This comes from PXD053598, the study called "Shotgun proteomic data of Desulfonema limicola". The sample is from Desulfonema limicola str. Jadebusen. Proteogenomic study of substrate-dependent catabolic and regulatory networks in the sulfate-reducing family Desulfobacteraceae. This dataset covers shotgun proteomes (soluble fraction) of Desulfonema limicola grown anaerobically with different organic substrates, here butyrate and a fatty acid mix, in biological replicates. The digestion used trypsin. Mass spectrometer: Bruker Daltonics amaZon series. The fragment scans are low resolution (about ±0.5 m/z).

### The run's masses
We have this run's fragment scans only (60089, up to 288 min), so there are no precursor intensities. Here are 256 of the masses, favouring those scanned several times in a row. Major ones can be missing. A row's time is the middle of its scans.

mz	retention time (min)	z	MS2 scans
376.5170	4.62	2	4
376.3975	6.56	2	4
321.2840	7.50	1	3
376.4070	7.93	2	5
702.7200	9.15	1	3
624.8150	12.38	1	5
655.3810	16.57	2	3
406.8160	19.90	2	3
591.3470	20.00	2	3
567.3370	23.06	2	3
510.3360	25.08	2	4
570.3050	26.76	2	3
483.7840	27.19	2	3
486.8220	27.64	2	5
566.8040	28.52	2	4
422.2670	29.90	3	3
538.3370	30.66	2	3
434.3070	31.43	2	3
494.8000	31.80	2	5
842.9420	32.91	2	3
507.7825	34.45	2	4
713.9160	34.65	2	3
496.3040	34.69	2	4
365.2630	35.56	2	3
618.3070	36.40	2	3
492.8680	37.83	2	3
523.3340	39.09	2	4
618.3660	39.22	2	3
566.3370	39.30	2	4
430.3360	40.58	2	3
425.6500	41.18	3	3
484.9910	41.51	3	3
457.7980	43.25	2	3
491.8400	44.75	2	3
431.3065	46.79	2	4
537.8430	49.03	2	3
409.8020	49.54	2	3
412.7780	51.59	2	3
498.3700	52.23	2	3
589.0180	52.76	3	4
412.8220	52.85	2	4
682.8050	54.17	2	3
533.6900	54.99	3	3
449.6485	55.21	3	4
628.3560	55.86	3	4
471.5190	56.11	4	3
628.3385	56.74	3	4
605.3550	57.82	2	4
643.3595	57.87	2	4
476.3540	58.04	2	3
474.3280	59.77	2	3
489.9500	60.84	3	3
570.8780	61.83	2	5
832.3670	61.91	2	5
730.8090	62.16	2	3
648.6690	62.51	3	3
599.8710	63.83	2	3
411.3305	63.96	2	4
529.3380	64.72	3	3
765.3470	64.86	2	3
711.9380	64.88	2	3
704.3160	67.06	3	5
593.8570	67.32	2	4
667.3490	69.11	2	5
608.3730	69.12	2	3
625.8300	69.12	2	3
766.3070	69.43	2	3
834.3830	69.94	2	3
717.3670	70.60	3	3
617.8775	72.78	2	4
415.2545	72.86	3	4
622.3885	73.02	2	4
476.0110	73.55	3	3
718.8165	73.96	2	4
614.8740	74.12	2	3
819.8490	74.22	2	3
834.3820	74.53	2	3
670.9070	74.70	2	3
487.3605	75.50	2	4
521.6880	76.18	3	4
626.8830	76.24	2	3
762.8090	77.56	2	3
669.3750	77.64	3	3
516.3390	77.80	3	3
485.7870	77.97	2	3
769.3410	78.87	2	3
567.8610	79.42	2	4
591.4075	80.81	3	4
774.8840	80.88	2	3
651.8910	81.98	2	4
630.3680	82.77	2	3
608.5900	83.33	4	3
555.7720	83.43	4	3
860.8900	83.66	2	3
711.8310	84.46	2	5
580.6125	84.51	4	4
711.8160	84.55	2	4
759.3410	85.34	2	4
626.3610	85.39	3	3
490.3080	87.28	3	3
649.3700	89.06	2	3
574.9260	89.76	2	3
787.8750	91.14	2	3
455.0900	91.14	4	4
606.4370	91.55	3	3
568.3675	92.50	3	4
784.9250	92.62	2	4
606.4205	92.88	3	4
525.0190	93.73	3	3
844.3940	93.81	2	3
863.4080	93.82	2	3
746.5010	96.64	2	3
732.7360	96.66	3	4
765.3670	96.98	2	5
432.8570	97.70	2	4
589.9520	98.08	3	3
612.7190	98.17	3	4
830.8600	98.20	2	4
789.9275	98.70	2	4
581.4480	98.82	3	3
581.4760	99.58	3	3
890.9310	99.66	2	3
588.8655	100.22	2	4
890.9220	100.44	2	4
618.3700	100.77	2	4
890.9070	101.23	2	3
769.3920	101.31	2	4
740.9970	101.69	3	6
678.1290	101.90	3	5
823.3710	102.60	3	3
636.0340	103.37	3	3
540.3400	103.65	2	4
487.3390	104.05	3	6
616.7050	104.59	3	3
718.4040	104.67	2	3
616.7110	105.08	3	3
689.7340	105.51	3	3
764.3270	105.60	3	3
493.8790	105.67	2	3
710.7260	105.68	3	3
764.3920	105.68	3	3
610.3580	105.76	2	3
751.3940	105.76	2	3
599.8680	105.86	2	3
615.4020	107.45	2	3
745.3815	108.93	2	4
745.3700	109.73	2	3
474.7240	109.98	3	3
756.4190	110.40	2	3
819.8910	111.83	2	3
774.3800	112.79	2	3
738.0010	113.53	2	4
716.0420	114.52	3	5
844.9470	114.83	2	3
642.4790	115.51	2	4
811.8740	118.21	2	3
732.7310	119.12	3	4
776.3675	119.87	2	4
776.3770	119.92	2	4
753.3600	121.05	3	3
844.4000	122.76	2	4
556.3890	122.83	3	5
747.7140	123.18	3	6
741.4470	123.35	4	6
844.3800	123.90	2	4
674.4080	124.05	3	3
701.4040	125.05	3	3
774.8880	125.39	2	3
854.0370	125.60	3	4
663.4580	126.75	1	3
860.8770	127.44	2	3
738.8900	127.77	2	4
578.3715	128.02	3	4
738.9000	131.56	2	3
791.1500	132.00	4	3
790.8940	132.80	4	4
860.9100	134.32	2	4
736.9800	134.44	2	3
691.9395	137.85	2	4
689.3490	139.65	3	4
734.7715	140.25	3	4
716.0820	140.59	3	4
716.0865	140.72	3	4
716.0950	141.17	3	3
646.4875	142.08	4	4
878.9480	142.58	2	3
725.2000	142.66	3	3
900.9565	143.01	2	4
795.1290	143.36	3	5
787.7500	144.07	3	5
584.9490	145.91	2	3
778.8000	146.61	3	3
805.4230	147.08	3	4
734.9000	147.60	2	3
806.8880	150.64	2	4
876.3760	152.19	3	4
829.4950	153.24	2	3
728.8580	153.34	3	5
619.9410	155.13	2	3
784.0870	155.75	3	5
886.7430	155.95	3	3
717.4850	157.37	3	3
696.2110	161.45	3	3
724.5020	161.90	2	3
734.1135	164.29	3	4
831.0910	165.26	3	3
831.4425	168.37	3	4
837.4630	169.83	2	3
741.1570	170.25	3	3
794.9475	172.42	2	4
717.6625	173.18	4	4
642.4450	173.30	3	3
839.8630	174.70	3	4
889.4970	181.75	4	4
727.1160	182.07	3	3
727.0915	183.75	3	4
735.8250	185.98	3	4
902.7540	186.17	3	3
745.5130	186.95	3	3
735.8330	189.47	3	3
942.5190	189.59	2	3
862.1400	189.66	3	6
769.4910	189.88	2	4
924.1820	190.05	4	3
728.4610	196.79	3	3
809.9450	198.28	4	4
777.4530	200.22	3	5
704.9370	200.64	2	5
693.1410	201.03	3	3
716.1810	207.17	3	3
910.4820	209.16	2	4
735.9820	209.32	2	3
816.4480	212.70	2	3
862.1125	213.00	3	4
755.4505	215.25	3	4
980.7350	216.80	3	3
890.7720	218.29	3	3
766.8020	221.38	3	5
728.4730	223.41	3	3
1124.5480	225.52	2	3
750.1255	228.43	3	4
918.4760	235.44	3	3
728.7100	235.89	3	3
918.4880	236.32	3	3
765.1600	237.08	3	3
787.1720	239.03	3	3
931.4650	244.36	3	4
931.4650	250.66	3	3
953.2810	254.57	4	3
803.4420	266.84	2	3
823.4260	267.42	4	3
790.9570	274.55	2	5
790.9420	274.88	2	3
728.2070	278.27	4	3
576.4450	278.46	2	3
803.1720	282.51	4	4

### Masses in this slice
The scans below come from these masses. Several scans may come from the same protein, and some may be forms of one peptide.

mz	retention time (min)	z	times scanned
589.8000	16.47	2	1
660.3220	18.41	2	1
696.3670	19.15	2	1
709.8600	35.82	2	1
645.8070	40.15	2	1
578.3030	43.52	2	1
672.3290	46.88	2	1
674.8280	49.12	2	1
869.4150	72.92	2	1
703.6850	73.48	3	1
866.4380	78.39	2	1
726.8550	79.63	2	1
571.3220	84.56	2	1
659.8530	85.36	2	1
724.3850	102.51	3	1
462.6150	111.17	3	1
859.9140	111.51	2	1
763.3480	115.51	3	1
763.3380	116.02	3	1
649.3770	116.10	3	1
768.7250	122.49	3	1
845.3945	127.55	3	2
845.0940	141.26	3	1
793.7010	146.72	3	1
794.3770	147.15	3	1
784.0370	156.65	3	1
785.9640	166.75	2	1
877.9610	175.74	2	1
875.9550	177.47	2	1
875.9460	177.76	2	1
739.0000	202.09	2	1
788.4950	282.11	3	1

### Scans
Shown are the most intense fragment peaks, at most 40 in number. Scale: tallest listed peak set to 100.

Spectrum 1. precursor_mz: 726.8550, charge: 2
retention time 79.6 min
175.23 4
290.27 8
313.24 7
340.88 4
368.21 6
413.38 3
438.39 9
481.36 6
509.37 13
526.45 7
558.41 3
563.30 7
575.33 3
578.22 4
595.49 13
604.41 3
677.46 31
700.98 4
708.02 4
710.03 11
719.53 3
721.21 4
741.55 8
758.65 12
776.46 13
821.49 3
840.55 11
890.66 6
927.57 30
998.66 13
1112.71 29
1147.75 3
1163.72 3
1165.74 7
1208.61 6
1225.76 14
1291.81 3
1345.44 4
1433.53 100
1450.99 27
Possible peptides:
  GGLINASYNC[Carbamidomethyl]IDR: 0.98
Annotated peaks:
175.23 4 y1
290.27 8 y2
313.24 7 a4
340.88 4 unknown
368.21 6 unknown
413.38 3 unknown
438.39 9 b5-NH3
481.36 6 unknown
509.37 13 b6-NH3
526.45 7 b6
558.41 3 unknown
563.30 7 y4
575.33 3 unknown
578.22 4 unknown
595.49 13 b7-H2O
604.41 3 y10-H2O++
677.46 31 y5
700.98 4 unknown
708.02 4 unknown
710.03 11 unknown
719.53 3 unknown
721.21 4 unknown
741.55 8 unknown
758.65 12 b8-H2O
776.46 13 b8
821.49 3 unknown
840.55 11 y6
890.66 6 b9
927.57 30 y7
998.66 13 y8
1112.71 29 y9
1147.75 3 unknown
1163.72 3 b11
1165.74 7 unknown
1208.61 6 y10-NH3
1225.76 14 y10
1291.81 3 unknown
1345.44 4 unknown
1433.53 100 unknown
1450.99 27 unknown

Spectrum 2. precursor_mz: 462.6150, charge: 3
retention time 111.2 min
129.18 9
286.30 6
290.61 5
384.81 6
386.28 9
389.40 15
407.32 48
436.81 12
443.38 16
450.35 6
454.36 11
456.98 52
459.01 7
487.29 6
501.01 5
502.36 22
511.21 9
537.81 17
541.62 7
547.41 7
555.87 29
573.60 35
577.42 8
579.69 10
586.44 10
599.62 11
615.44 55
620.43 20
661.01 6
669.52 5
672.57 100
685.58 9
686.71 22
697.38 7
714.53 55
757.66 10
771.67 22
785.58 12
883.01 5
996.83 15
Possible peptides:
  KSTVAQVVAILEK: 0.99
Annotated peaks:
129.18 9 y1-H2O
286.30 6 unknown
290.61 5 unknown
384.81 6 unknown
386.28 9 y7++
389.40 15 y3
407.32 48 b8++
436.81 12 unknown
443.38 16 unknown
450.35 6 y8++
454.36 11 unknown
456.98 52 p-H2O+++
459.01 7 unknown
487.29 6 b5
501.01 5 unknown
502.36 22 y4
511.21 9 unknown
537.81 17 unknown
541.62 7 unknown
547.41 7 unknown
555.87 29 b11++
573.60 35 y5
577.42 8 unknown
579.69 10 unknown
586.44 10 unknown
599.62 11 unknown
615.44 55 b6
620.43 20 b12++ or y12-H2O++
661.01 6 unknown
669.52 5 unknown
672.57 100 y6
685.58 9 unknown
686.71 22 unknown
697.38 7 unknown
714.53 55 b7
757.66 10 unknown
771.67 22 y7
785.58 12 unknown
883.01 5 unknown
996.83 15 unknown

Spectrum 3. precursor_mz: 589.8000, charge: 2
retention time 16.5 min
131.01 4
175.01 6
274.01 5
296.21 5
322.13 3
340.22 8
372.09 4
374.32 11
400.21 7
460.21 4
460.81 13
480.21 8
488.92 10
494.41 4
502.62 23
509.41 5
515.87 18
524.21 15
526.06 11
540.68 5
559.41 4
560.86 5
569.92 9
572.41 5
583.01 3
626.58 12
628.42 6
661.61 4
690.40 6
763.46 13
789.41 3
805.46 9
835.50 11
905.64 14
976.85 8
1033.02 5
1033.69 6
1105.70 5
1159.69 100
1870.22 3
Possible peptides:
  MAAAAHHDNIK: 0.99
Annotated peaks:
131.01 4 unknown
175.01 6 a2
274.01 5 b3
296.21 5 unknown
322.13 3 unknown
340.22 8 unknown
372.09 4 unknown
374.32 11 y3
400.21 7 unknown
460.21 4 b9++
460.81 13 unknown
480.21 8 unknown
488.92 10 y9++
494.41 4 unknown
502.62 23 unknown
509.41 5 unknown
515.87 18 unknown
524.21 15 y10++
526.06 11 unknown
540.68 5 unknown
559.41 4 unknown
560.86 5 unknown
569.92 9 unknown
572.41 5 unknown
583.01 3 unknown
626.58 12 y5
628.42 6 unknown
661.61 4 unknown
690.40 6 b7
763.46 13 y6
789.41 3 unknown
805.46 9 b8
835.50 11 unknown
905.64 14 y8
976.85 8 y9
1033.02 5 unknown
1033.69 6 unknown
1105.70 5 unknown
1159.69 100 unknown
1870.22 3 unknown

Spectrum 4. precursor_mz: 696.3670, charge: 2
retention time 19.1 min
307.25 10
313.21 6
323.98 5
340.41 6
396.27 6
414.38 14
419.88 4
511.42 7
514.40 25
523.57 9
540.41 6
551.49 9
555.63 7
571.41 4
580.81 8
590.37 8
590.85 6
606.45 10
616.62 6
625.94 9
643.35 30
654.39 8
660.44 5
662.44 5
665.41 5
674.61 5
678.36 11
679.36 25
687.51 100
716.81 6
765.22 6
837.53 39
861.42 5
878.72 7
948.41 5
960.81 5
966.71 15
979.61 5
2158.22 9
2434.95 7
Possible peptides:
  AAAVIEGHETHTR: 0.99
Annotated peaks:
307.25 10 unknown
313.21 6 b4
323.98 5 unknown
340.41 6 unknown
396.27 6 y3-NH3
414.38 14 unknown
419.88 4 unknown
511.42 7 unknown
514.40 25 y4
523.57 9 unknown
540.41 6 y9++
551.49 9 unknown
555.63 7 b6
571.41 4 unknown
580.81 8 y10-H2O++
590.37 8 unknown
590.85 6 unknown
606.45 10 unknown
616.62 6 y11-H2O++
625.94 9 unknown
643.35 30 y5
654.39 8 unknown
660.44 5 unknown
662.44 5 unknown
665.41 5 unknown
674.61 5 unknown
678.36 11 unknown
679.36 25 unknown
687.51 100 p-H2O++
716.81 6 unknown
765.22 6 unknown
837.53 39 y7
861.42 5 unknown
878.72 7 b9
948.41 5 y8-H2O
960.81 5 unknown
966.71 15 y8
979.61 5 b10
2158.22 9 unknown
2434.95 7 unknown

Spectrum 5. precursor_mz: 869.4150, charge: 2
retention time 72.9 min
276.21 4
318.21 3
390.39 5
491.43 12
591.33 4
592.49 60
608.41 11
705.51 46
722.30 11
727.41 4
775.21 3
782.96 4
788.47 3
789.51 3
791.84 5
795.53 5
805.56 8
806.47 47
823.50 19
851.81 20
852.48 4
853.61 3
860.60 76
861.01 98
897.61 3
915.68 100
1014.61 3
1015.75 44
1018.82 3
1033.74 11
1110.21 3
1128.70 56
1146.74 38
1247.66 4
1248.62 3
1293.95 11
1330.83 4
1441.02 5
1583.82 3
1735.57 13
Possible peptides:
  VGQC[Carbamidomethyl]YNTPIITTNTR: 0.99
Annotated peaks:
276.21 4 y2
318.21 3 unknown
390.39 5 y3
491.43 12 y4
591.33 4 b5-NH3
592.49 60 y5
608.41 11 b5
705.51 46 y6
722.30 11 b6
727.41 4 y12++
775.21 3 unknown
782.96 4 unknown
788.47 3 unknown
789.51 3 unknown
791.84 5 unknown
795.53 5 a7
805.56 8 b7-H2O
806.47 47 b7-NH3
823.50 19 b7
851.81 20 unknown
852.48 4 unknown
853.61 3 unknown
860.60 76 p-H2O++
861.01 98 unknown
897.61 3 y8-H2O
915.68 100 y8
1014.61 3 unknown
1015.75 44 unknown
1018.82 3 unknown
1033.74 11 b9
1110.21 3 unknown
1128.70 56 b10-H2O
1146.74 38 b10
1247.66 4 b11
1248.62 3 b11 isotope
1293.95 11 y11
1330.83 4 b12-H2O
1441.02 5 unknown
1583.82 3 unknown
1735.57 13 unknown

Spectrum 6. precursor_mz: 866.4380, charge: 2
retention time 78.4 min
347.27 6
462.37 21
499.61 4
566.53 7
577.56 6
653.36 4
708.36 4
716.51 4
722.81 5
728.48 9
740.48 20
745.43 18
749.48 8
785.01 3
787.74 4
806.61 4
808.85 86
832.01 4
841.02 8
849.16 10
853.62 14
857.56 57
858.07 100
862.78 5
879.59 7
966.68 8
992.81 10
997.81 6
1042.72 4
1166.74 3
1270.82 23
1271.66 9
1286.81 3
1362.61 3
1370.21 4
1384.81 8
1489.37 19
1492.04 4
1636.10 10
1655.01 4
Possible peptides:
  DKGQHSLIIYDDLSK: 0.99
Annotated peaks:
347.27 6 y3
462.37 21 y4
499.61 4 unknown
566.53 7 b5
577.56 6 y5
653.36 4 b6
708.36 4 unknown
716.51 4 y12++
722.81 5 unknown
728.48 9 unknown
740.48 20 y6
745.43 18 unknown
749.48 8 b7-NH3
785.01 3 unknown
787.74 4 unknown
806.61 4 unknown
808.85 86 y14++
832.01 4 unknown
841.02 8 unknown
849.16 10 unknown
853.62 14 y7
857.56 57 p-H2O++
858.07 100 unknown
862.78 5 unknown
879.59 7 b8
966.68 8 y8
992.81 10 b9
997.81 6 unknown
1042.72 4 unknown
1166.74 3 y10
1270.82 23 b11
1271.66 9 b11 isotope
1286.81 3 y11-NH3
1362.61 3 unknown
1370.21 4 unknown
1384.81 8 unknown
1489.37 19 unknown
1492.04 4 unknown
1636.10 10 unknown
1655.01 4 unknown

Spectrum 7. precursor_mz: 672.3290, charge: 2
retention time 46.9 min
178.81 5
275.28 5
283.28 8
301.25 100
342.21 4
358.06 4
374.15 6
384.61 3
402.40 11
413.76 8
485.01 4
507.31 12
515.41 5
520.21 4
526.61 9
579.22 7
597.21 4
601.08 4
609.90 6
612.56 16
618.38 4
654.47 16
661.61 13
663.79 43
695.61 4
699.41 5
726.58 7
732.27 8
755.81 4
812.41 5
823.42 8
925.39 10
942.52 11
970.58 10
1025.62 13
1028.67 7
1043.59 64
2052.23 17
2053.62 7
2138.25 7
Possible peptides:
  C[Carbamidomethyl]NVDENPITPGK: 0.99
Annotated peaks:
178.81 5 unknown
275.28 5 b2
283.28 8 y3-H2O
301.25 100 y3
342.21 4 unknown
358.06 4 unknown
374.15 6 b3
384.61 3 unknown
402.40 11 y4
413.76 8 unknown
485.01 4 unknown
507.31 12 unknown
515.41 5 y5
520.21 4 unknown
526.61 9 y10-H2O++
579.22 7 unknown
597.21 4 unknown
601.08 4 b5-NH3
609.90 6 unknown
612.56 16 y6
618.38 4 b5
654.47 16 unknown
661.61 13 unknown
663.79 43 p-H2O++
695.61 4 unknown
699.41 5 unknown
726.58 7 y7
732.27 8 b6
755.81 4 unknown
812.41 5 b7-NH3
823.42 8 unknown
925.39 10 b8-NH3
942.52 11 b8
970.58 10 y9
1025.62 13 b9-H2O
1028.67 7 unknown
1043.59 64 b9
2052.23 17 unknown
2053.62 7 unknown
2138.25 7 unknown

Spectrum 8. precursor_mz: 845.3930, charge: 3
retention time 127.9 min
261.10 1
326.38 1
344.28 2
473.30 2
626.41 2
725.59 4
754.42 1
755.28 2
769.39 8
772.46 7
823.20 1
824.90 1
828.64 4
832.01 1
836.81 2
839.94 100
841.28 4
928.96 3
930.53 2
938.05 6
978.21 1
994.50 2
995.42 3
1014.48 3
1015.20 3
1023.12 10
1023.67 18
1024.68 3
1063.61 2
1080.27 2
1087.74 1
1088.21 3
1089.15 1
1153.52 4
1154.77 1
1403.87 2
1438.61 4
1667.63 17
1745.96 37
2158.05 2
Possible peptides:
  QTMEGNQPDMASLSQELQHYVK: 0.90
Annotated peaks:
261.10 1 unknown
326.38 1 unknown
344.28 2 unknown
473.30 2 b4-NH3
626.41 2 unknown
725.59 4 y19+++
754.42 1 unknown
755.28 2 unknown
769.39 8 unknown
772.46 7 b7-NH3
823.20 1 unknown
824.90 1 unknown
828.64 4 unknown
832.01 1 unknown
836.81 2 unknown
839.94 100 unknown
841.28 4 unknown
928.96 3 unknown
930.53 2 unknown
938.05 6 unknown
978.21 1 unknown
994.50 2 unknown
995.42 3 b18++
1014.48 3 unknown
1015.20 3 unknown
1023.12 10 y18++
1023.67 18 unknown
1024.68 3 unknown
1063.61 2 unknown
1080.27 2 unknown
1087.74 1 unknown
1088.21 3 unknown
1089.15 1 unknown
1153.52 4 y20++
1154.77 1 unknown
1403.87 2 unknown
1438.61 4 unknown
1667.63 17 unknown
1745.96 37 y15
2158.05 2 unknown

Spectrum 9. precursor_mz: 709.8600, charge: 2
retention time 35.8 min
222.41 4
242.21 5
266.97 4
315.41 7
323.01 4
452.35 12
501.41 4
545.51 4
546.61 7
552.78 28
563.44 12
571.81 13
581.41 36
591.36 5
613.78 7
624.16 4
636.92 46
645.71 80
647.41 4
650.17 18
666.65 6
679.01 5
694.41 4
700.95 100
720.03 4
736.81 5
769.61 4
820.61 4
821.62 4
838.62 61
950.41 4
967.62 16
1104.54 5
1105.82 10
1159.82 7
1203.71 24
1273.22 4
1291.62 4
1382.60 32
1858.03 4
Possible peptides:
  KSVHEPC[Carbamidomethyl]YTGLK: 0.99
Annotated peaks:
222.41 4 unknown
242.21 5 y2-H2O
266.97 4 unknown
315.41 7 b3
323.01 4 unknown
452.35 12 b4
501.41 4 b8++
545.51 4 unknown
546.61 7 unknown
552.78 28 y9++
563.44 12 b5-H2O or y5-H2O
571.81 13 unknown
581.41 36 y5 or b5
591.36 5 unknown
613.78 7 unknown
624.16 4 unknown
636.92 46 b11++ or y11-H2O++
645.71 80 y11++
647.41 4 unknown
650.17 18 unknown
666.65 6 unknown
679.01 5 unknown
694.41 4 unknown
700.95 100 p-H2O++
720.03 4 unknown
736.81 5 unknown
769.61 4 unknown
820.61 4 unknown
821.62 4 unknown
838.62 61 y7
950.41 4 unknown
967.62 16 y8
1104.54 5 y9
1105.82 10 unknown
1159.82 7 b10
1203.71 24 y10
1273.22 4 unknown
1291.62 4 unknown
1382.60 32 unknown
1858.03 4 unknown

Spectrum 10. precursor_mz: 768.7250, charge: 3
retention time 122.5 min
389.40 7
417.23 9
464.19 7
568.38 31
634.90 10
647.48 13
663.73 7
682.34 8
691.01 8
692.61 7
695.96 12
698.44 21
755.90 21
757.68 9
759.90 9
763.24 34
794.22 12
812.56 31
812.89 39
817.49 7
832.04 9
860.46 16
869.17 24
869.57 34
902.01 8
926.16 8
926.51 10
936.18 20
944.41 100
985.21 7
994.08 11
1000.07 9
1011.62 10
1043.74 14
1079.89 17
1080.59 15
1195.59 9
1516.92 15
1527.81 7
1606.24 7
Possible peptides:
  AFVVPKPGTNPSAEDIINFC[Carbamidomethyl]K: 0.99
Annotated peaks:
389.40 7 unknown
417.23 9 b4
464.19 7 unknown
568.38 31 y4
634.90 10 unknown
647.48 13 y11++
663.73 7 unknown
682.34 8 unknown
691.01 8 unknown
692.61 7 unknown
695.96 12 unknown
698.44 21 b14++
755.90 21 b15++
757.68 9 unknown
759.90 9 unknown
763.24 34 unknown
794.22 12 y6
812.56 31 unknown
812.89 39 b16++
817.49 7 unknown
832.04 9 y15++
860.46 16 b17-NH3++ or b17-H2O++
869.17 24 b17++
869.57 34 unknown
902.01 8 unknown
926.16 8 b18++
926.51 10 unknown
936.18 20 unknown
944.41 100 y17++
985.21 7 y18-H2O++
994.08 11 y18++
1000.07 9 unknown
1011.62 10 b10
1043.74 14 y19++
1079.89 17 b20++
1080.59 15 unknown
1195.59 9 b12
1516.92 15 unknown
1527.81 7 unknown
1606.24 7 unknown

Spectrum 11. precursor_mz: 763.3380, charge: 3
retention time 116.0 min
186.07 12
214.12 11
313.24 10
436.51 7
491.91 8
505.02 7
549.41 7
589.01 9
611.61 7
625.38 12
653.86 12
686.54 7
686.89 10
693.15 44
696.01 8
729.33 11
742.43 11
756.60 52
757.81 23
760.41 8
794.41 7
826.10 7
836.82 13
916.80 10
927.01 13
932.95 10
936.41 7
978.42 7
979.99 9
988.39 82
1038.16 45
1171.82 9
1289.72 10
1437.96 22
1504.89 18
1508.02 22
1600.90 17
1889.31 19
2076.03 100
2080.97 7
Possible peptides:
  NVVSGC[Carbamidomethyl]AAHTDHGMGMLDLFR: 0.99
Annotated peaks:
186.07 12 a2
214.12 11 b2
313.24 10 b3
436.51 7 b13+++
491.91 8 y8++
505.02 7 unknown
549.41 7 unknown
589.01 9 y10++
611.61 7 y16+++
625.38 12 b12++
653.86 12 b13++
686.54 7 y19-H2O+++
686.89 10 unknown
693.15 44 unknown
696.01 8 unknown
729.33 11 unknown
742.43 11 b8-NH3
756.60 52 y13-H2O++
757.81 23 unknown
760.41 8 unknown
794.41 7 y6
826.10 7 unknown
836.82 13 y15++
916.80 10 y16++
927.01 13 unknown
932.95 10 unknown
936.41 7 unknown
978.42 7 unknown
979.99 9 unknown
988.39 82 y18++
1038.16 45 y19++
1171.82 9 unknown
1289.72 10 b13-NH3
1437.96 22 b14
1504.89 18 unknown
1508.02 22 unknown
1600.90 17 y14
1889.31 19 unknown
2076.03 100 unknown
2080.97 7 unknown

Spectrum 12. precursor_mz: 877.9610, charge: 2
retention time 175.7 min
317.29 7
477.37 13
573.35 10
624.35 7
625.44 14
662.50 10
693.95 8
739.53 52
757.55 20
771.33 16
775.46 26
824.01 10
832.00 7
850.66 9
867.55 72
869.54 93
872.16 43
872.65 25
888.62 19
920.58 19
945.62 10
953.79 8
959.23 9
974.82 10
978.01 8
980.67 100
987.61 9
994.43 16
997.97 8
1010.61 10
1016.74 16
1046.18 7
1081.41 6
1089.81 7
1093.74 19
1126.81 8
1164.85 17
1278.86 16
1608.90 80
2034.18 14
Possible peptides:
  VNEFTALLQDFC[Carbamidomethyl]GLK: 0.99
Annotated peaks:
317.29 7 y3
477.37 13 y4
573.35 10 b5-H2O
624.35 7 y5
625.44 14 unknown
662.50 10 b6
693.95 8 unknown
739.53 52 y6
757.55 20 b7-H2O
771.33 16 unknown
775.46 26 b7
824.01 10 unknown
832.00 7 unknown
850.66 9 unknown
867.55 72 y7
869.54 93 unknown
872.16 43 unknown
872.65 25 unknown
888.62 19 b8
920.58 19 unknown
945.62 10 unknown
953.79 8 unknown
959.23 9 unknown
974.82 10 unknown
978.01 8 unknown
980.67 100 y8
987.61 9 unknown
994.43 16 unknown
997.97 8 unknown
1010.61 10 unknown
1016.74 16 b9
1046.18 7 unknown
1081.41 6 unknown
1089.81 7 unknown
1093.74 19 y9
1126.81 8 unknown
1164.85 17 y10
1278.86 16 b11
1608.90 80 b14
2034.18 14 unknown

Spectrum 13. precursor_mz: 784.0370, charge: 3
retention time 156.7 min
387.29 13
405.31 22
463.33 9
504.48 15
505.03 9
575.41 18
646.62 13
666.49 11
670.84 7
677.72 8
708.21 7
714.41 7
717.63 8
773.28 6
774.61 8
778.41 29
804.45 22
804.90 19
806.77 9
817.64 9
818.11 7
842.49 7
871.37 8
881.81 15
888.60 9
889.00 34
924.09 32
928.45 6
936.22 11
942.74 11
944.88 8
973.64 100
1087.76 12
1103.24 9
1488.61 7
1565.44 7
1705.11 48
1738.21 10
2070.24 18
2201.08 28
Possible peptides:
  FGVSAAAPVAMMAAGTEAAAAVEEK: 0.90
Annotated peaks:
387.29 13 y3-H2O
405.31 22 y3
463.33 9 unknown
504.48 15 y4
505.03 9 unknown
575.41 18 y5
646.62 13 y6
666.49 11 unknown
670.84 7 unknown
677.72 8 unknown
708.21 7 unknown
714.41 7 unknown
717.63 8 y7 or b16++
773.28 6 b17-H2O++
774.61 8 unknown
778.41 29 p-H2O+++
804.45 22 unknown
804.90 19 unknown
806.77 9 unknown
817.64 9 b18++
818.11 7 unknown
842.49 7 unknown
871.37 8 b10
881.81 15 unknown
888.60 9 b20++
889.00 34 unknown
924.09 32 b21++
928.45 6 unknown
936.22 11 y20-H2O++
942.74 11 unknown
944.88 8 unknown
973.64 100 b22++
1087.76 12 unknown
1103.24 9 unknown
1488.61 7 unknown
1565.44 7 unknown
1705.11 48 b19
1738.21 10 unknown
2070.24 18 unknown
2201.08 28 unknown

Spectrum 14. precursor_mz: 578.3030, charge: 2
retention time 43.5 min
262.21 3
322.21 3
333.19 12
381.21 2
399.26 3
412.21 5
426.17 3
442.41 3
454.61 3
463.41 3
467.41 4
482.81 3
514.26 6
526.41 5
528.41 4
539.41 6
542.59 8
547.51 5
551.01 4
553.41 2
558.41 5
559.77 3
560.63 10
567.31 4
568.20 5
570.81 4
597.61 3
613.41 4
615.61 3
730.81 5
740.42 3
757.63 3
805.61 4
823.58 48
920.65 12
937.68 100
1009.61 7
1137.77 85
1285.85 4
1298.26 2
Possible peptides:
  AFNPIVDHDK: 0.99
Annotated peaks:
262.21 3 y2
322.21 3 unknown
333.19 12 b3
381.21 2 y3-H2O
399.26 3 y3
412.21 5 unknown
426.17 3 unknown
442.41 3 unknown
454.61 3 unknown
463.41 3 unknown
467.41 4 unknown
482.81 3 unknown
514.26 6 y4
526.41 5 b5-NH3
528.41 4 unknown
539.41 6 unknown
542.59 8 unknown
547.51 5 unknown
551.01 4 unknown
553.41 2 unknown
558.41 5 unknown
559.77 3 unknown
560.63 10 unknown
567.31 4 unknown
568.20 5 unknown
570.81 4 unknown
597.61 3 unknown
613.41 4 y5
615.61 3 unknown
730.81 5 unknown
740.42 3 b7-NH3
757.63 3 b7
805.61 4 y7-H2O
823.58 48 y7
920.65 12 y8-NH3
937.68 100 y8
1009.61 7 b9
1137.77 85 unknown
1285.85 4 unknown
1298.26 2 unknown

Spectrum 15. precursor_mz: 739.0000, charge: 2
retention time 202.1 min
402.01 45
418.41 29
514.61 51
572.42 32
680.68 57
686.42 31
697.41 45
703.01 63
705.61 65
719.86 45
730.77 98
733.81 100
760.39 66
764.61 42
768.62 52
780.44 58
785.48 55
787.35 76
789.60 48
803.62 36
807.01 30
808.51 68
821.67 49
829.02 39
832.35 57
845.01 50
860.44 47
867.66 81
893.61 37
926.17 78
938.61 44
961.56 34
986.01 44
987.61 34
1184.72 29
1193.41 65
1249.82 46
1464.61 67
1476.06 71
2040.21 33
Possible peptides: unidentified

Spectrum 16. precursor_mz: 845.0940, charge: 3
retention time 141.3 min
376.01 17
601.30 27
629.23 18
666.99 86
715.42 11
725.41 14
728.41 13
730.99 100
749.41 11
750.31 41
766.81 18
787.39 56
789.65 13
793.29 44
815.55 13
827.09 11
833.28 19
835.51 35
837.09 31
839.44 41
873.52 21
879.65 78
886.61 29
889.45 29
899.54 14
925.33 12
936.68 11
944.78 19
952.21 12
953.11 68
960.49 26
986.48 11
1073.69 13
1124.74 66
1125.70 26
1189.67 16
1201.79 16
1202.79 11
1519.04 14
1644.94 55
Possible peptides:
  GVEPDMFIALKPGYEPSEEIIAK: 0.90
Annotated peaks:
376.01 17 unknown
601.30 27 b11++ or a6
629.23 18 b6
666.99 86 y12++
715.42 11 unknown
725.41 14 unknown
728.41 13 unknown
730.99 100 y13++
749.41 11 unknown
750.31 41 y20+++
766.81 18 unknown
787.39 56 y14++
789.65 13 y7
793.29 44 y21+++
815.55 13 b15-H2O++
827.09 11 unknown
833.28 19 unknown
835.51 35 unknown
837.09 31 unknown
839.44 41 p-H2O+++
873.52 21 unknown
879.65 78 y16++
886.61 29 y8
889.45 29 b8
899.54 14 unknown
925.33 12 unknown
936.68 11 unknown
944.78 19 unknown
952.21 12 unknown
953.11 68 y17++
960.49 26 b9
986.48 11 unknown
1073.69 13 b10
1124.74 66 y20++
1125.70 26 unknown
1189.67 16 unknown
1201.79 16 b11
1202.79 11 b11 isotope
1519.04 14 unknown
1644.94 55 y15

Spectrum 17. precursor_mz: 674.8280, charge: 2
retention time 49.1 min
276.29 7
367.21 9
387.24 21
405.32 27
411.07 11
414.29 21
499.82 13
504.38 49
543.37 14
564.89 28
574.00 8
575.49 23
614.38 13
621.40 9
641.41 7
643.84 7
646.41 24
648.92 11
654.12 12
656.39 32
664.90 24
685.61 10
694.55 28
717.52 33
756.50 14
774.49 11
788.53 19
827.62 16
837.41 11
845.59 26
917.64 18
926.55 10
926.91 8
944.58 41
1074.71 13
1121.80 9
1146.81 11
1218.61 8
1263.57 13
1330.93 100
Compared with scan 13, this peptide measures about 1001.45 Da lighter. Recurring here: scan 13's y3, y4, y5 and y6.
Possible peptides:
  MAAGTEAAAAVEEK: 0.99
Annotated peaks:
276.29 7 y2
367.21 9 unknown
387.24 21 y3-H2O
405.32 27 y3
411.07 11 unknown
414.29 21 b5-H2O
499.82 13 unknown
504.38 49 y4
543.37 14 b6-H2O
564.89 28 y12-H2O++
574.00 8 y12++
575.49 23 y5
614.38 13 b7-H2O
621.40 9 unknown
641.41 7 unknown
643.84 7 unknown
646.41 24 y6
648.92 11 unknown
654.12 12 unknown
656.39 32 unknown
664.90 24 unknown
685.61 10 unknown
694.55 28 unknown
717.52 33 y7
756.50 14 b9-H2O
774.49 11 b9
788.53 19 y8
827.62 16 unknown
837.41 11 unknown
845.59 26 b10
917.64 18 y9
926.55 10 b11-H2O
926.91 8 unknown
944.58 41 b11
1074.71 13 unknown
1121.80 9 unknown
1146.81 11 y12
1218.61 8 unknown
1263.57 13 unknown
1330.93 100 unknown

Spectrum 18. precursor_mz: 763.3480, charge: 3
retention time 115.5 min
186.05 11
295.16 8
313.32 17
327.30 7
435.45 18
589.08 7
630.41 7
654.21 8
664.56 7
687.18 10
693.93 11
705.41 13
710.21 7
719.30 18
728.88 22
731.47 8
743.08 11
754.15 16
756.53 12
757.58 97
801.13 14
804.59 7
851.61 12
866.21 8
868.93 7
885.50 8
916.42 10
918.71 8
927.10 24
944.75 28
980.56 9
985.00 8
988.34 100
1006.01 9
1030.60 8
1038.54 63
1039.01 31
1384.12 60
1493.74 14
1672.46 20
The same precursor as scan 11. Recurring here: that scan's b3, b13++, y10++, y16++ and y18++.
Possible peptides:
  NVVSGC[Carbamidomethyl]AAHTDHGMGMLDLFR: 0.90
Annotated peaks:
186.05 11 a2
295.16 8 b3-H2O
313.32 17 b3
327.30 7 unknown
435.45 18 y3
589.08 7 y10++
630.41 7 y17+++
654.21 8 b13++
664.56 7 unknown
687.18 10 unknown
693.93 11 unknown
705.41 13 b20+++
710.21 7 unknown
719.30 18 b14++
728.88 22 unknown
731.47 8 a8
743.08 11 unknown
754.15 16 unknown
756.53 12 y13-H2O++
757.58 97 p-H2O+++
801.13 14 y14++
804.59 7 b16-H2O++
851.61 12 y7
866.21 8 unknown
868.93 7 unknown
885.50 8 unknown
916.42 10 y16++
918.71 8 b18-H2O++
927.10 24 unknown
944.75 28 y17++
980.56 9 unknown
985.00 8 unknown
988.34 100 y18++
1006.01 9 unknown
1030.60 8 unknown
1038.54 63 unknown
1039.01 31 unknown
1384.12 60 unknown
1493.74 14 unknown
1672.46 20 unknown

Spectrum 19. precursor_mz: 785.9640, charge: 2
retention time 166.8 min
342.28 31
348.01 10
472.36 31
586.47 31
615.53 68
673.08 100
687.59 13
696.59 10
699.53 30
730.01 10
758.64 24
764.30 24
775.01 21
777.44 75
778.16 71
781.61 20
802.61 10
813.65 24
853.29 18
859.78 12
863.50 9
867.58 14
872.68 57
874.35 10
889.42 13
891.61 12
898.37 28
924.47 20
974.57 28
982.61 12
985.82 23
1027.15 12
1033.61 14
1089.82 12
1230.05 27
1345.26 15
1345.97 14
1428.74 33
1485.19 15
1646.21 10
Possible peptides:
  LIDPFINATLNVLK: 0.99
Annotated peaks:
342.28 31 b3
348.01 10 unknown
472.36 31 unknown
586.47 31 y5 or b5
615.53 68 y11++
673.08 100 y12++
687.59 13 y6
696.59 10 unknown
699.53 30 b6
730.01 10 unknown
758.64 24 y7
764.30 24 unknown
775.01 21 unknown
777.44 75 p-H2O++
778.16 71 unknown
781.61 20 unknown
802.61 10 unknown
813.65 24 b7
853.29 18 unknown
859.78 12 unknown
863.50 9 unknown
867.58 14 b8-NH3
872.68 57 y8
874.35 10 unknown
889.42 13 unknown
891.61 12 unknown
898.37 28 unknown
924.47 20 unknown
974.57 28 unknown
982.61 12 unknown
985.82 23 y9 or b9
1027.15 12 unknown
1033.61 14 unknown
1089.82 12 unknown
1230.05 27 y11
1345.26 15 unknown
1345.97 14 unknown
1428.74 33 unknown
1485.19 15 unknown
1646.21 10 unknown

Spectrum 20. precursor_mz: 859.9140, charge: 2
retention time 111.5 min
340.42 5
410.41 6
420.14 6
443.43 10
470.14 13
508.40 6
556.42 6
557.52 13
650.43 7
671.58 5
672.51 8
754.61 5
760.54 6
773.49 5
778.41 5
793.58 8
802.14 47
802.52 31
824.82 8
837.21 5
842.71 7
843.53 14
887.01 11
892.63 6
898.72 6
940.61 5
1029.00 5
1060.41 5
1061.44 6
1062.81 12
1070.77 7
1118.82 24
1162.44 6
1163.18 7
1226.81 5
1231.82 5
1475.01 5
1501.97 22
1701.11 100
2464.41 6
Possible peptides:
  LSASEIGYIIDHSDAK: 0.99
Annotated peaks:
340.42 5 unknown
410.41 6 unknown
420.14 6 unknown
443.43 10 unknown
470.14 13 unknown
508.40 6 unknown
556.42 6 unknown
557.52 13 y5
650.43 7 unknown
671.58 5 unknown
672.51 8 y6
754.61 5 unknown
760.54 6 unknown
773.49 5 unknown
778.41 5 unknown
793.58 8 a8
802.14 47 unknown
802.52 31 unknown
824.82 8 unknown
837.21 5 unknown
842.71 7 unknown
843.53 14 unknown
887.01 11 unknown
892.63 6 unknown
898.72 6 y8
940.61 5 unknown
1029.00 5 unknown
1060.41 5 unknown
1061.44 6 unknown
1062.81 12 unknown
1070.77 7 unknown
1118.82 24 y10
1162.44 6 unknown
1163.18 7 unknown
1226.81 5 unknown
1231.82 5 y11
1475.01 5 unknown
1501.97 22 b14
1701.11 100 unknown
2464.41 6 unknown

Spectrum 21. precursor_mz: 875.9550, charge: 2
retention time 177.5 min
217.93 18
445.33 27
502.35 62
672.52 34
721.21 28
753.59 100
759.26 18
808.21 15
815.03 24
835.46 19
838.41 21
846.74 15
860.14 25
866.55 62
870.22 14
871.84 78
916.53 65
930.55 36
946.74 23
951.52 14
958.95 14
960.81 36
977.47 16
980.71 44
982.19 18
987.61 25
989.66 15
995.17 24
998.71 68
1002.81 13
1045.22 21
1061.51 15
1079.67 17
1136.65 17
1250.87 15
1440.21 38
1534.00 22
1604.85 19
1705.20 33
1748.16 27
Possible peptides:
  [Gln->pyro-Glu]-QSIVDNIYYGLGQVAK: 0.99
Annotated peaks:
217.93 18 unknown
445.33 27 y4
502.35 62 y5
672.52 34 y7
721.21 28 unknown
753.59 100 b7
759.26 18 unknown
808.21 15 unknown
815.03 24 unknown
835.46 19 y8
838.41 21 unknown
846.74 15 unknown
860.14 25 unknown
866.55 62 p-H2O++
870.22 14 unknown
871.84 78 unknown
916.53 65 b8
930.55 36 unknown
946.74 23 unknown
951.52 14 unknown
958.95 14 unknown
960.81 36 unknown
977.47 16 unknown
980.71 44 unknown
982.19 18 unknown
987.61 25 unknown
989.66 15 unknown
995.17 24 unknown
998.71 68 y9
1002.81 13 unknown
1045.22 21 unknown
1061.51 15 b9-H2O
1079.67 17 b9
1136.65 17 b10
1250.87 15 unknown
1440.21 38 y13
1534.00 22 b14
1604.85 19 b15
1705.20 33 unknown
1748.16 27 unknown

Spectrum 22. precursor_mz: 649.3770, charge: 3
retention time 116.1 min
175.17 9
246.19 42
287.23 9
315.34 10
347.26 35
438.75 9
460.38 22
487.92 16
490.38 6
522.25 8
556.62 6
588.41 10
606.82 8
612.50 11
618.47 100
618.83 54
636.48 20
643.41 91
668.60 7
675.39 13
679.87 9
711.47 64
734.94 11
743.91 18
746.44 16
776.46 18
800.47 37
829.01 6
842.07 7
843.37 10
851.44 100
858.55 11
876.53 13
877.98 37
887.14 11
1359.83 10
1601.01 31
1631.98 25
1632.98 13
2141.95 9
Possible peptides:
  TALFWKELGAVRINTAR: 0.55
Annotated peaks:
175.17 9 y1
246.19 42 y2
287.23 9 unknown
315.34 10 unknown
347.26 35 y3
438.75 9 b7++
460.38 22 unknown
487.92 16 unknown
490.38 6 unknown
522.25 8 unknown
556.62 6 y5-H2O
588.41 10 unknown
606.82 8 unknown
612.50 11 unknown
618.47 100 unknown
618.83 54 unknown
636.48 20 unknown
643.41 91 p-H2O+++
668.60 7 unknown
675.39 13 unknown
679.87 9 unknown
711.47 64 unknown
734.94 11 unknown
743.91 18 b13++
746.44 16 unknown
776.46 18 unknown
800.47 37 b14++
829.01 6 unknown
842.07 7 b15-H2O++
843.37 10 unknown
851.44 100 b15++
858.55 11 b7-H2O
876.53 13 b7
877.98 37 b16-H2O++ or b16-NH3++
887.14 11 unknown
1359.83 10 unknown
1601.01 31 unknown
1631.98 25 unknown
1632.98 13 unknown
2141.95 9 unknown

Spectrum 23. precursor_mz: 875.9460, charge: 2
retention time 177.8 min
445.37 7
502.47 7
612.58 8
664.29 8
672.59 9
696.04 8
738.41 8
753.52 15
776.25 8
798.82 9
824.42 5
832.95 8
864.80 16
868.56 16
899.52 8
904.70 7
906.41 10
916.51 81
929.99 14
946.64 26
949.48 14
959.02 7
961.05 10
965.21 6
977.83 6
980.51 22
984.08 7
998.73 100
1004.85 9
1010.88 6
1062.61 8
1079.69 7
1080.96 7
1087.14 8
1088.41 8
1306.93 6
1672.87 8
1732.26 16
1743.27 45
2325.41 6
Same precursor as scan 21 and at about the same time. Shared peaks include scan 21's b7, b8, b9, y4, y5, y7 and y9.
Possible peptides:
  [Gln->pyro-Glu]-QSIVDNIYYGLGQVAK: 0.90
Annotated peaks:
445.37 7 y4
502.47 7 y5
612.58 8 a6
664.29 8 unknown
672.59 9 y7
696.04 8 unknown
738.41 8 unknown
753.52 15 b7
776.25 8 unknown
798.82 9 unknown
824.42 5 unknown
832.95 8 unknown
864.80 16 unknown
868.56 16 unknown
899.52 8 b8-NH3
904.70 7 unknown
906.41 10 unknown
916.51 81 b8
929.99 14 unknown
946.64 26 unknown
949.48 14 unknown
959.02 7 unknown
961.05 10 unknown
965.21 6 unknown
977.83 6 unknown
980.51 22 unknown
984.08 7 unknown
998.73 100 y9
1004.85 9 unknown
1010.88 6 unknown
1062.61 8 b9-NH3
1079.69 7 b9
1080.96 7 unknown
1087.14 8 unknown
1088.41 8 unknown
1306.93 6 b12
1672.87 8 unknown
1732.26 16 unknown
1743.27 45 unknown
2325.41 6 unknown

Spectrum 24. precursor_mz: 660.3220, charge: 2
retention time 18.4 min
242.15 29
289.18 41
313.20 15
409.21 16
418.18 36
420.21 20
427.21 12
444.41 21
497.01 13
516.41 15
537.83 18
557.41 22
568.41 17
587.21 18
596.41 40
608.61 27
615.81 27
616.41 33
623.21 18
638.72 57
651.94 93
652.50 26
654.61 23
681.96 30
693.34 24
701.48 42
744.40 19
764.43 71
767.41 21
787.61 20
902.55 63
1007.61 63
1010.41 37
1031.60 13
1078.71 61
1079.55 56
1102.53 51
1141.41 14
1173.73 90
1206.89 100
Possible peptides:
  IKANEAC[Carbamidomethyl]DEAAK: 0.99
Annotated peaks:
242.15 29 b2
289.18 41 y3
313.20 15 b3
409.21 16 b4-H2O
418.18 36 y4
420.21 20 unknown
427.21 12 b4
444.41 21 unknown
497.01 13 unknown
516.41 15 y5-NH3 or b9++
537.83 18 unknown
557.41 22 unknown
568.41 17 unknown
587.21 18 unknown
596.41 40 unknown
608.61 27 unknown
615.81 27 unknown
616.41 33 unknown
623.21 18 unknown
638.72 57 unknown
651.94 93 unknown
652.50 26 unknown
654.61 23 unknown
681.96 30 unknown
693.34 24 y6
701.48 42 unknown
744.40 19 unknown
764.43 71 y7
767.41 21 unknown
787.61 20 b7
902.55 63 b8
1007.61 63 y9
1010.41 37 unknown
1031.60 13 b9
1078.71 61 y10
1079.55 56 unknown
1102.53 51 b10
1141.41 14 unknown
1173.73 90 b11
1206.89 100 y11

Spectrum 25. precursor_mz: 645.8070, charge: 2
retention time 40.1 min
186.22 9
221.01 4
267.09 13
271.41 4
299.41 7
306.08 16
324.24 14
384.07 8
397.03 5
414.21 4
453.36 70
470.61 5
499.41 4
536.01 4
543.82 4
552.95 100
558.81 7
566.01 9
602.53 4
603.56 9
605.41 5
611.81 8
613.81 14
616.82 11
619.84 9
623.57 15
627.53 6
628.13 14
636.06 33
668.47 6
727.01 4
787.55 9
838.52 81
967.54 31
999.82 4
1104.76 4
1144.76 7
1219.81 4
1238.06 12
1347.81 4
Against scan 9, this peptide measures about 128.11 Da lighter. Recurring here: scan 9's y7, y8 and y9++. Shifted by that mass: that scan's b4 to 324.24 (b3 here).
Possible peptides:
  SVHEPC[Carbamidomethyl]YTGLK: 0.99
Annotated peaks:
186.22 9 unknown
221.01 4 unknown
267.09 13 unknown
271.41 4 unknown
299.41 7 y3-H2O
306.08 16 unknown
324.24 14 b3
384.07 8 unknown
397.03 5 unknown
414.21 4 unknown
453.36 70 b4
470.61 5 unknown
499.41 4 unknown
536.01 4 unknown
543.82 4 y9-H2O++
552.95 100 y9++
558.81 7 unknown
566.01 9 unknown
602.53 4 y10++
603.56 9 unknown
605.41 5 unknown
611.81 8 unknown
613.81 14 unknown
616.82 11 unknown
619.84 9 unknown
623.57 15 unknown
627.53 6 unknown
628.13 14 unknown
636.06 33 unknown
668.47 6 unknown
727.01 4 unknown
787.55 9 unknown
838.52 81 y7
967.54 31 y8
999.82 4 unknown
1104.76 4 unknown
1144.76 7 b10
1219.81 4 unknown
1238.06 12 unknown
1347.81 4 unknown

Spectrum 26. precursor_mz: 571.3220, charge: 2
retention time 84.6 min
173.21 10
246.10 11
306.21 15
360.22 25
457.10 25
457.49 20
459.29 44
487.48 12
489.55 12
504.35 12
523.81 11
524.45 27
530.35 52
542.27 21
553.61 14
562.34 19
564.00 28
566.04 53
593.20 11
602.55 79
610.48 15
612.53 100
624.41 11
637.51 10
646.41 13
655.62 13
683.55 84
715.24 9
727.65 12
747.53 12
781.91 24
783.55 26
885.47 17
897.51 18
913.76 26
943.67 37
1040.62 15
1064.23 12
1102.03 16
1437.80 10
Possible peptides:
  VEMVAPGVIAR: 0.90
Annotated peaks:
173.21 10 unknown
246.10 11 unknown
306.21 15 unknown
360.22 25 b3
457.10 25 unknown
457.49 20 y9++
459.29 44 b4
487.48 12 unknown
489.55 12 unknown
504.35 12 unknown
523.81 11 unknown
524.45 27 unknown
530.35 52 b5
542.27 21 unknown
553.61 14 unknown
562.34 19 p-H2O++
564.00 28 unknown
566.04 53 unknown
593.20 11 unknown
602.55 79 unknown
610.48 15 unknown
612.53 100 y6
624.41 11 unknown
637.51 10 unknown
646.41 13 unknown
655.62 13 unknown
683.55 84 y7
715.24 9 unknown
727.65 12 unknown
747.53 12 unknown
781.91 24 unknown
783.55 26 b8
885.47 17 unknown
897.51 18 unknown
913.76 26 y9
943.67 37 unknown
1040.62 15 unknown
1064.23 12 unknown
1102.03 16 unknown
1437.80 10 unknown

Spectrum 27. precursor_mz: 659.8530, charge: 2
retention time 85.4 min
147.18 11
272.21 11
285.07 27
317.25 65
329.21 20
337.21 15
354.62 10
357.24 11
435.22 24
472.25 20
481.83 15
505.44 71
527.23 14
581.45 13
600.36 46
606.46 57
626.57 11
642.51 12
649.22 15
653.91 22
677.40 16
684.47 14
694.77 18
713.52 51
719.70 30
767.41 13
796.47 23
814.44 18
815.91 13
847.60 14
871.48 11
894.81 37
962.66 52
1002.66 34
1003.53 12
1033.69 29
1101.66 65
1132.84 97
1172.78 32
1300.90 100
Possible peptides:
  GEVADQITGMVAK: 0.99
Annotated peaks:
147.18 11 y1
272.21 11 unknown
285.07 27 unknown
317.25 65 y3
329.21 20 a4
337.21 15 unknown
354.62 10 unknown
357.24 11 b4
435.22 24 unknown
472.25 20 b5
481.83 15 y9++
505.44 71 y5
527.23 14 unknown
581.45 13 unknown
600.36 46 b6
606.46 57 y6
626.57 11 unknown
642.51 12 unknown
649.22 15 unknown
653.91 22 unknown
677.40 16 unknown
684.47 14 unknown
694.77 18 unknown
713.52 51 b7
719.70 30 y7
767.41 13 unknown
796.47 23 b8-H2O
814.44 18 b8
815.91 13 unknown
847.60 14 y8
871.48 11 b9
894.81 37 unknown
962.66 52 y9
1002.66 34 b10
1003.53 12 b10 isotope
1033.69 29 y10
1101.66 65 b11
1132.84 97 y11
1172.78 32 b12
1300.90 100 unknown

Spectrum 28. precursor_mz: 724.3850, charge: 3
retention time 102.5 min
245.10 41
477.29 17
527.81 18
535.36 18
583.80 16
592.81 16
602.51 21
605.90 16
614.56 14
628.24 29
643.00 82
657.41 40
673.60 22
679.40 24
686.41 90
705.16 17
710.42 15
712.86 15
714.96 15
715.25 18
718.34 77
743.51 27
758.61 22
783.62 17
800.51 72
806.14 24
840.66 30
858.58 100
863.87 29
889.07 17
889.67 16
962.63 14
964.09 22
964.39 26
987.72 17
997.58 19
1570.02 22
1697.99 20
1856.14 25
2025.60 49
Possible peptides:
  DEAEKIKEQLEGAGAQVEVK: 0.99
Annotated peaks:
245.10 41 b2
477.29 17 unknown
527.81 18 unknown
535.36 18 unknown
583.80 16 unknown
592.81 16 b10++
602.51 21 y5
605.90 16 y12-H2O++
614.56 14 unknown
628.24 29 unknown
643.00 82 b18+++
657.41 40 b11++
673.60 22 y6
679.40 24 y13++
686.41 90 b6
705.16 17 unknown
710.42 15 unknown
712.86 15 unknown
714.96 15 unknown
715.25 18 unknown
718.34 77 p-H2O+++
743.51 27 y14++
758.61 22 unknown
783.62 17 y8-H2O
800.51 72 unknown
806.14 24 unknown
840.66 30 b16-H2O++ or y9-H2O
858.58 100 y9
863.87 29 y16++
889.07 17 unknown
889.67 16 unknown
962.63 14 unknown
964.09 22 unknown
964.39 26 y18++
987.72 17 y10
997.58 19 unknown
1570.02 22 b15
1697.99 20 b16
1856.14 25 y17
2025.60 49 unknown

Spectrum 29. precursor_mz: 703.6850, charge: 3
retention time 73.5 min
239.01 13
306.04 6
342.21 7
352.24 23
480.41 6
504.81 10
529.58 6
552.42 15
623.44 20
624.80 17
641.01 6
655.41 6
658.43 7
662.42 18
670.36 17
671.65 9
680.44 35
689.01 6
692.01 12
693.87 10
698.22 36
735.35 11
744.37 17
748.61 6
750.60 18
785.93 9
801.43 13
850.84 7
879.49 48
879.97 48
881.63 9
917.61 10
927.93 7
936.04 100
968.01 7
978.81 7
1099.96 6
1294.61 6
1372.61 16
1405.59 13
Possible peptides:
  THIGVDQDHENIAQQFTR: 0.90
Annotated peaks:
239.01 13 b2
306.04 6 unknown
342.21 7 unknown
352.24 23 b3
480.41 6 unknown
504.81 10 unknown
529.58 6 unknown
552.42 15 unknown
623.44 20 b6
624.80 17 y16+++
641.01 6 unknown
655.41 6 unknown
658.43 7 unknown
662.42 18 y5-NH3
670.36 17 y17+++
671.65 9 b12-H2O++ or y11-NH3++
680.44 35 unknown
689.01 6 unknown
692.01 12 unknown
693.87 10 unknown
698.22 36 unknown
735.35 11 unknown
744.37 17 unknown
748.61 6 unknown
750.60 18 y6
785.93 9 unknown
801.43 13 y13++
850.84 7 y14++
879.49 48 y15++
879.97 48 unknown
881.63 9 unknown
917.61 10 b16++
927.93 7 unknown
936.04 100 y16++
968.01 7 b17++
978.81 7 unknown
1099.96 6 unknown
1294.61 6 unknown
1372.61 16 unknown
1405.59 13 unknown

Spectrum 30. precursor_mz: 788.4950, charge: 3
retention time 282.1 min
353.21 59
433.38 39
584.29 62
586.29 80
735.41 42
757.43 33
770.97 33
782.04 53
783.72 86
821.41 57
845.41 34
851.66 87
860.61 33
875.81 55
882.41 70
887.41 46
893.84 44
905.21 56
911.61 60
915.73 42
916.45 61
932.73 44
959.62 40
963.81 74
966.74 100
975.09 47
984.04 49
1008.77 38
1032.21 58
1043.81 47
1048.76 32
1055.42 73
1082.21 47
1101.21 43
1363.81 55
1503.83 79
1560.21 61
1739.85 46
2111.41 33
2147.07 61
Possible peptides: none found

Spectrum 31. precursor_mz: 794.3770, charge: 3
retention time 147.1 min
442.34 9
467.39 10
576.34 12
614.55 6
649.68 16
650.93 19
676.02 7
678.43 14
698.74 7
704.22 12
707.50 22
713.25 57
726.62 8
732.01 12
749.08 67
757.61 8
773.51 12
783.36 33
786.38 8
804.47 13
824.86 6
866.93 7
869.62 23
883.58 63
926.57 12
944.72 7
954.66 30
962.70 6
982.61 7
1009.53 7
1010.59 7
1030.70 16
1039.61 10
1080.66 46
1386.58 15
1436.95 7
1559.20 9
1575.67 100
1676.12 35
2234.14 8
Possible peptides:
  MGGLGDSIADLPVAGAAPEYMSEK selected as M+2: 0.90
Annotated peaks:
442.34 9 y7++
467.39 10 unknown
576.34 12 unknown
614.55 6 unknown
649.68 16 b14++
650.93 19 unknown
676.02 7 unknown
678.43 14 unknown
698.74 7 unknown
704.22 12 unknown
707.50 22 unknown
713.25 57 b16++
726.62 8 unknown
732.01 12 y14++
749.08 67 b17++
757.61 8 unknown
773.51 12 unknown
783.36 33 unknown
786.38 8 y6
804.47 13 unknown
824.86 6 y16++
866.93 7 unknown
869.62 23 unknown
883.58 63 y7
926.57 12 unknown
944.72 7 unknown
954.66 30 y8
962.70 6 unknown
982.61 7 y19++
1009.53 7 unknown
1010.59 7 unknown
1030.70 16 b11
1039.61 10 unknown
1080.66 46 unknown
1386.58 15 unknown
1436.95 7 unknown
1559.20 9 unknown
1575.67 100 unknown
1676.12 35 unknown
2234.14 8 unknown

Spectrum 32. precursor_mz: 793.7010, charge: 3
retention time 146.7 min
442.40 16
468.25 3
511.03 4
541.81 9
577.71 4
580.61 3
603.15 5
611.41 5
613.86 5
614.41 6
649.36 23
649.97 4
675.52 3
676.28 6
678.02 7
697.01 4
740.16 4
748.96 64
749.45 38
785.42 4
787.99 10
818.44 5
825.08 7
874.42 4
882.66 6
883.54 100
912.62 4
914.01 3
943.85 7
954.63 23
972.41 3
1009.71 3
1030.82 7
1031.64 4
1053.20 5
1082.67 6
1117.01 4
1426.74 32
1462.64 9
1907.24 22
Possible peptides:
  MGGLGDSIADLPVAGAAPEYMSEK: 0.90
Annotated peaks:
442.40 16 y7++
468.25 3 unknown
511.03 4 unknown
541.81 9 y10++
577.71 4 y11++
580.61 3 unknown
603.15 5 unknown
611.41 5 unknown
613.86 5 b13++
614.41 6 unknown
649.36 23 b14++
649.97 4 unknown
675.52 3 y13++
676.28 6 unknown
678.02 7 b15++
697.01 4 unknown
740.16 4 b17-H2O++
748.96 64 b17++
749.45 38 unknown
785.42 4 unknown
787.99 10 p-H2O+++
818.44 5 unknown
825.08 7 y16++
874.42 4 unknown
882.66 6 unknown
883.54 100 y7
912.62 4 unknown
914.01 3 unknown
943.85 7 b20++
954.63 23 y8
972.41 3 unknown
1009.71 3 unknown
1030.82 7 b11
1031.64 4 b11 isotope
1053.20 5 unknown
1082.67 6 y10
1117.01 4 unknown
1426.74 32 unknown
1462.64 9 y14
1907.24 22 unknown

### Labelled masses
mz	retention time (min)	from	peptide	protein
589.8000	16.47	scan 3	MAAAAHHDNIK	Pyridine nucleotide-disulfide oxidoreductase (A0A975GIG6)
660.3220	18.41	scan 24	IKANEAC[Carbamidomethyl]DEAAK	acsA1
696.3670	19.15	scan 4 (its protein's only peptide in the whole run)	AAAVIEGHETHTR	gapB (rests on one peptide)
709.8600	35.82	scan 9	KSVHEPC[Carbamidomethyl]YTGLK	atpA
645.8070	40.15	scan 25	SVHEPC[Carbamidomethyl]YTGLK	atpA
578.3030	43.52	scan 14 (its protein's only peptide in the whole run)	AFNPIVDHDK	4Fe-4S cluster protein (A0A975B3P3) (rests on one peptide)
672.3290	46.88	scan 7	C[Carbamidomethyl]NVDENPITPGK	trxA2
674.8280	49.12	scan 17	MAAGTEAAAAVEEK	rplL
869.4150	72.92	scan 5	VGQC[Carbamidomethyl]YNTPIITTNTR	cdhA
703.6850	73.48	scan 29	THIGVDQDHENIAQQFTR	cdhA
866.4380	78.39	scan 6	DKGQHSLIIYDDLSK	atpA
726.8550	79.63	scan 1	GGLINASYNC[Carbamidomethyl]IDR	acsA1
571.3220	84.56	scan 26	VEMVAPGVIAR	atpA
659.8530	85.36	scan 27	GEVADQITGMVAK	trxA2
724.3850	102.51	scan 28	DEAEKIKEQLEGAGAQVEVK	rplL
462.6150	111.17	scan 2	KSTVAQVVAILEK	atpA
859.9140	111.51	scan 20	LSASEIGYIIDHSDAK	AMP-binding enzyme (A0A975BBH5)
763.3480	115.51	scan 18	NVVSGC[Carbamidomethyl]AAHTDHGMGMLDLFR	cdhA
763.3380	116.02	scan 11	NVVSGC[Carbamidomethyl]AAHTDHGMGMLDLFR	cdhA
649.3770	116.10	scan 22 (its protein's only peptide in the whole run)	TALFWKELGAVRINTAR (uncertain)	Peptidase U32 domain-containing protein (A0A975BD99), if the peptide is right (rests on one peptide)
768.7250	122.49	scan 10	AFVVPKPGTNPSAEDIINFC[Carbamidomethyl]K	AMP-binding enzyme (A0A975BBH5)
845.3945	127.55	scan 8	QTMEGNQPDMASLSQELQHYVK	Pterin-binding domain-containing protein (A0A975B947)
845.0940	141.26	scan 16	GVEPDMFIALKPGYEPSEEIIAK	acsA1
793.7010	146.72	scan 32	MGGLGDSIADLPVAGAAPEYMSEK	cdhA
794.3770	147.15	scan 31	MGGLGDSIADLPVAGAAPEYMSEK selected as M+2	cdhA
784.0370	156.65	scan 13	FGVSAAAPVAMMAAGTEAAAAVEEK	rplL
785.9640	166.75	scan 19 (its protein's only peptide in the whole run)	LIDPFINATLNVLK	Chemotaxis phosphatase CheX-like domain-containing protein (A0A975B9X5) (rests on one peptide)
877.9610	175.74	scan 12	VNEFTALLQDFC[Carbamidomethyl]GLK	acsA1
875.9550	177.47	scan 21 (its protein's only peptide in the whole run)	[Gln->pyro-Glu]-QSIVDNIYYGLGQVAK	Extracellular solute-binding protein, family 5 (A0A975BEH6) (rests on one peptide)
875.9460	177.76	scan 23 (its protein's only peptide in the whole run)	[Gln->pyro-Glu]-QSIVDNIYYGLGQVAK	Extracellular solute-binding protein, family 5 (A0A975BEH6) (rests on one peptide)
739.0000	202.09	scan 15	no label	-
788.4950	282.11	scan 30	no label	-

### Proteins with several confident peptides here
- Scans 1, 12, 16 and 24: 4 peptides of Acetate--CoA ligase (acsA1, A0A975B7R8). These scans cover residues 83-95, 129-143, 213-224 and 587-609 of its 680 residues.
- Scans 2, 6, 9, 25 and 26: 5 peptides of ATP synthase subunit alpha (atpA, A0A975GEX2). These scans cover residues 129-151, 202-214 and 251-265 of its 505 residues.
- Scans 5, 11, 18, 29, 31 and 32: 4 peptides of Carbon monoxide dehydrogenase (cdhA, A0A975B5C7). These scans cover residues 94-114, 205-222, 352-366 and 542-565 of its 654 residues.
- Scans 7 and 27: 2 peptides of Thioredoxin (trxA2, A0A975B541). These scans cover residues 59-70 and 85-97 of its 114 residues.
- Scans 10 and 20: 2 peptides of AMP-binding enzyme (dnl_46500, A0A975BBH5). These scans cover residues 95-110 and 473-493 of its 536 residues.
- Scans 13, 17 and 28: 3 peptides of Large ribosomal subunit protein bL12 (rplL, A0A975B4V0). These scans cover residues 32-56 and 106-125 of its 125 residues.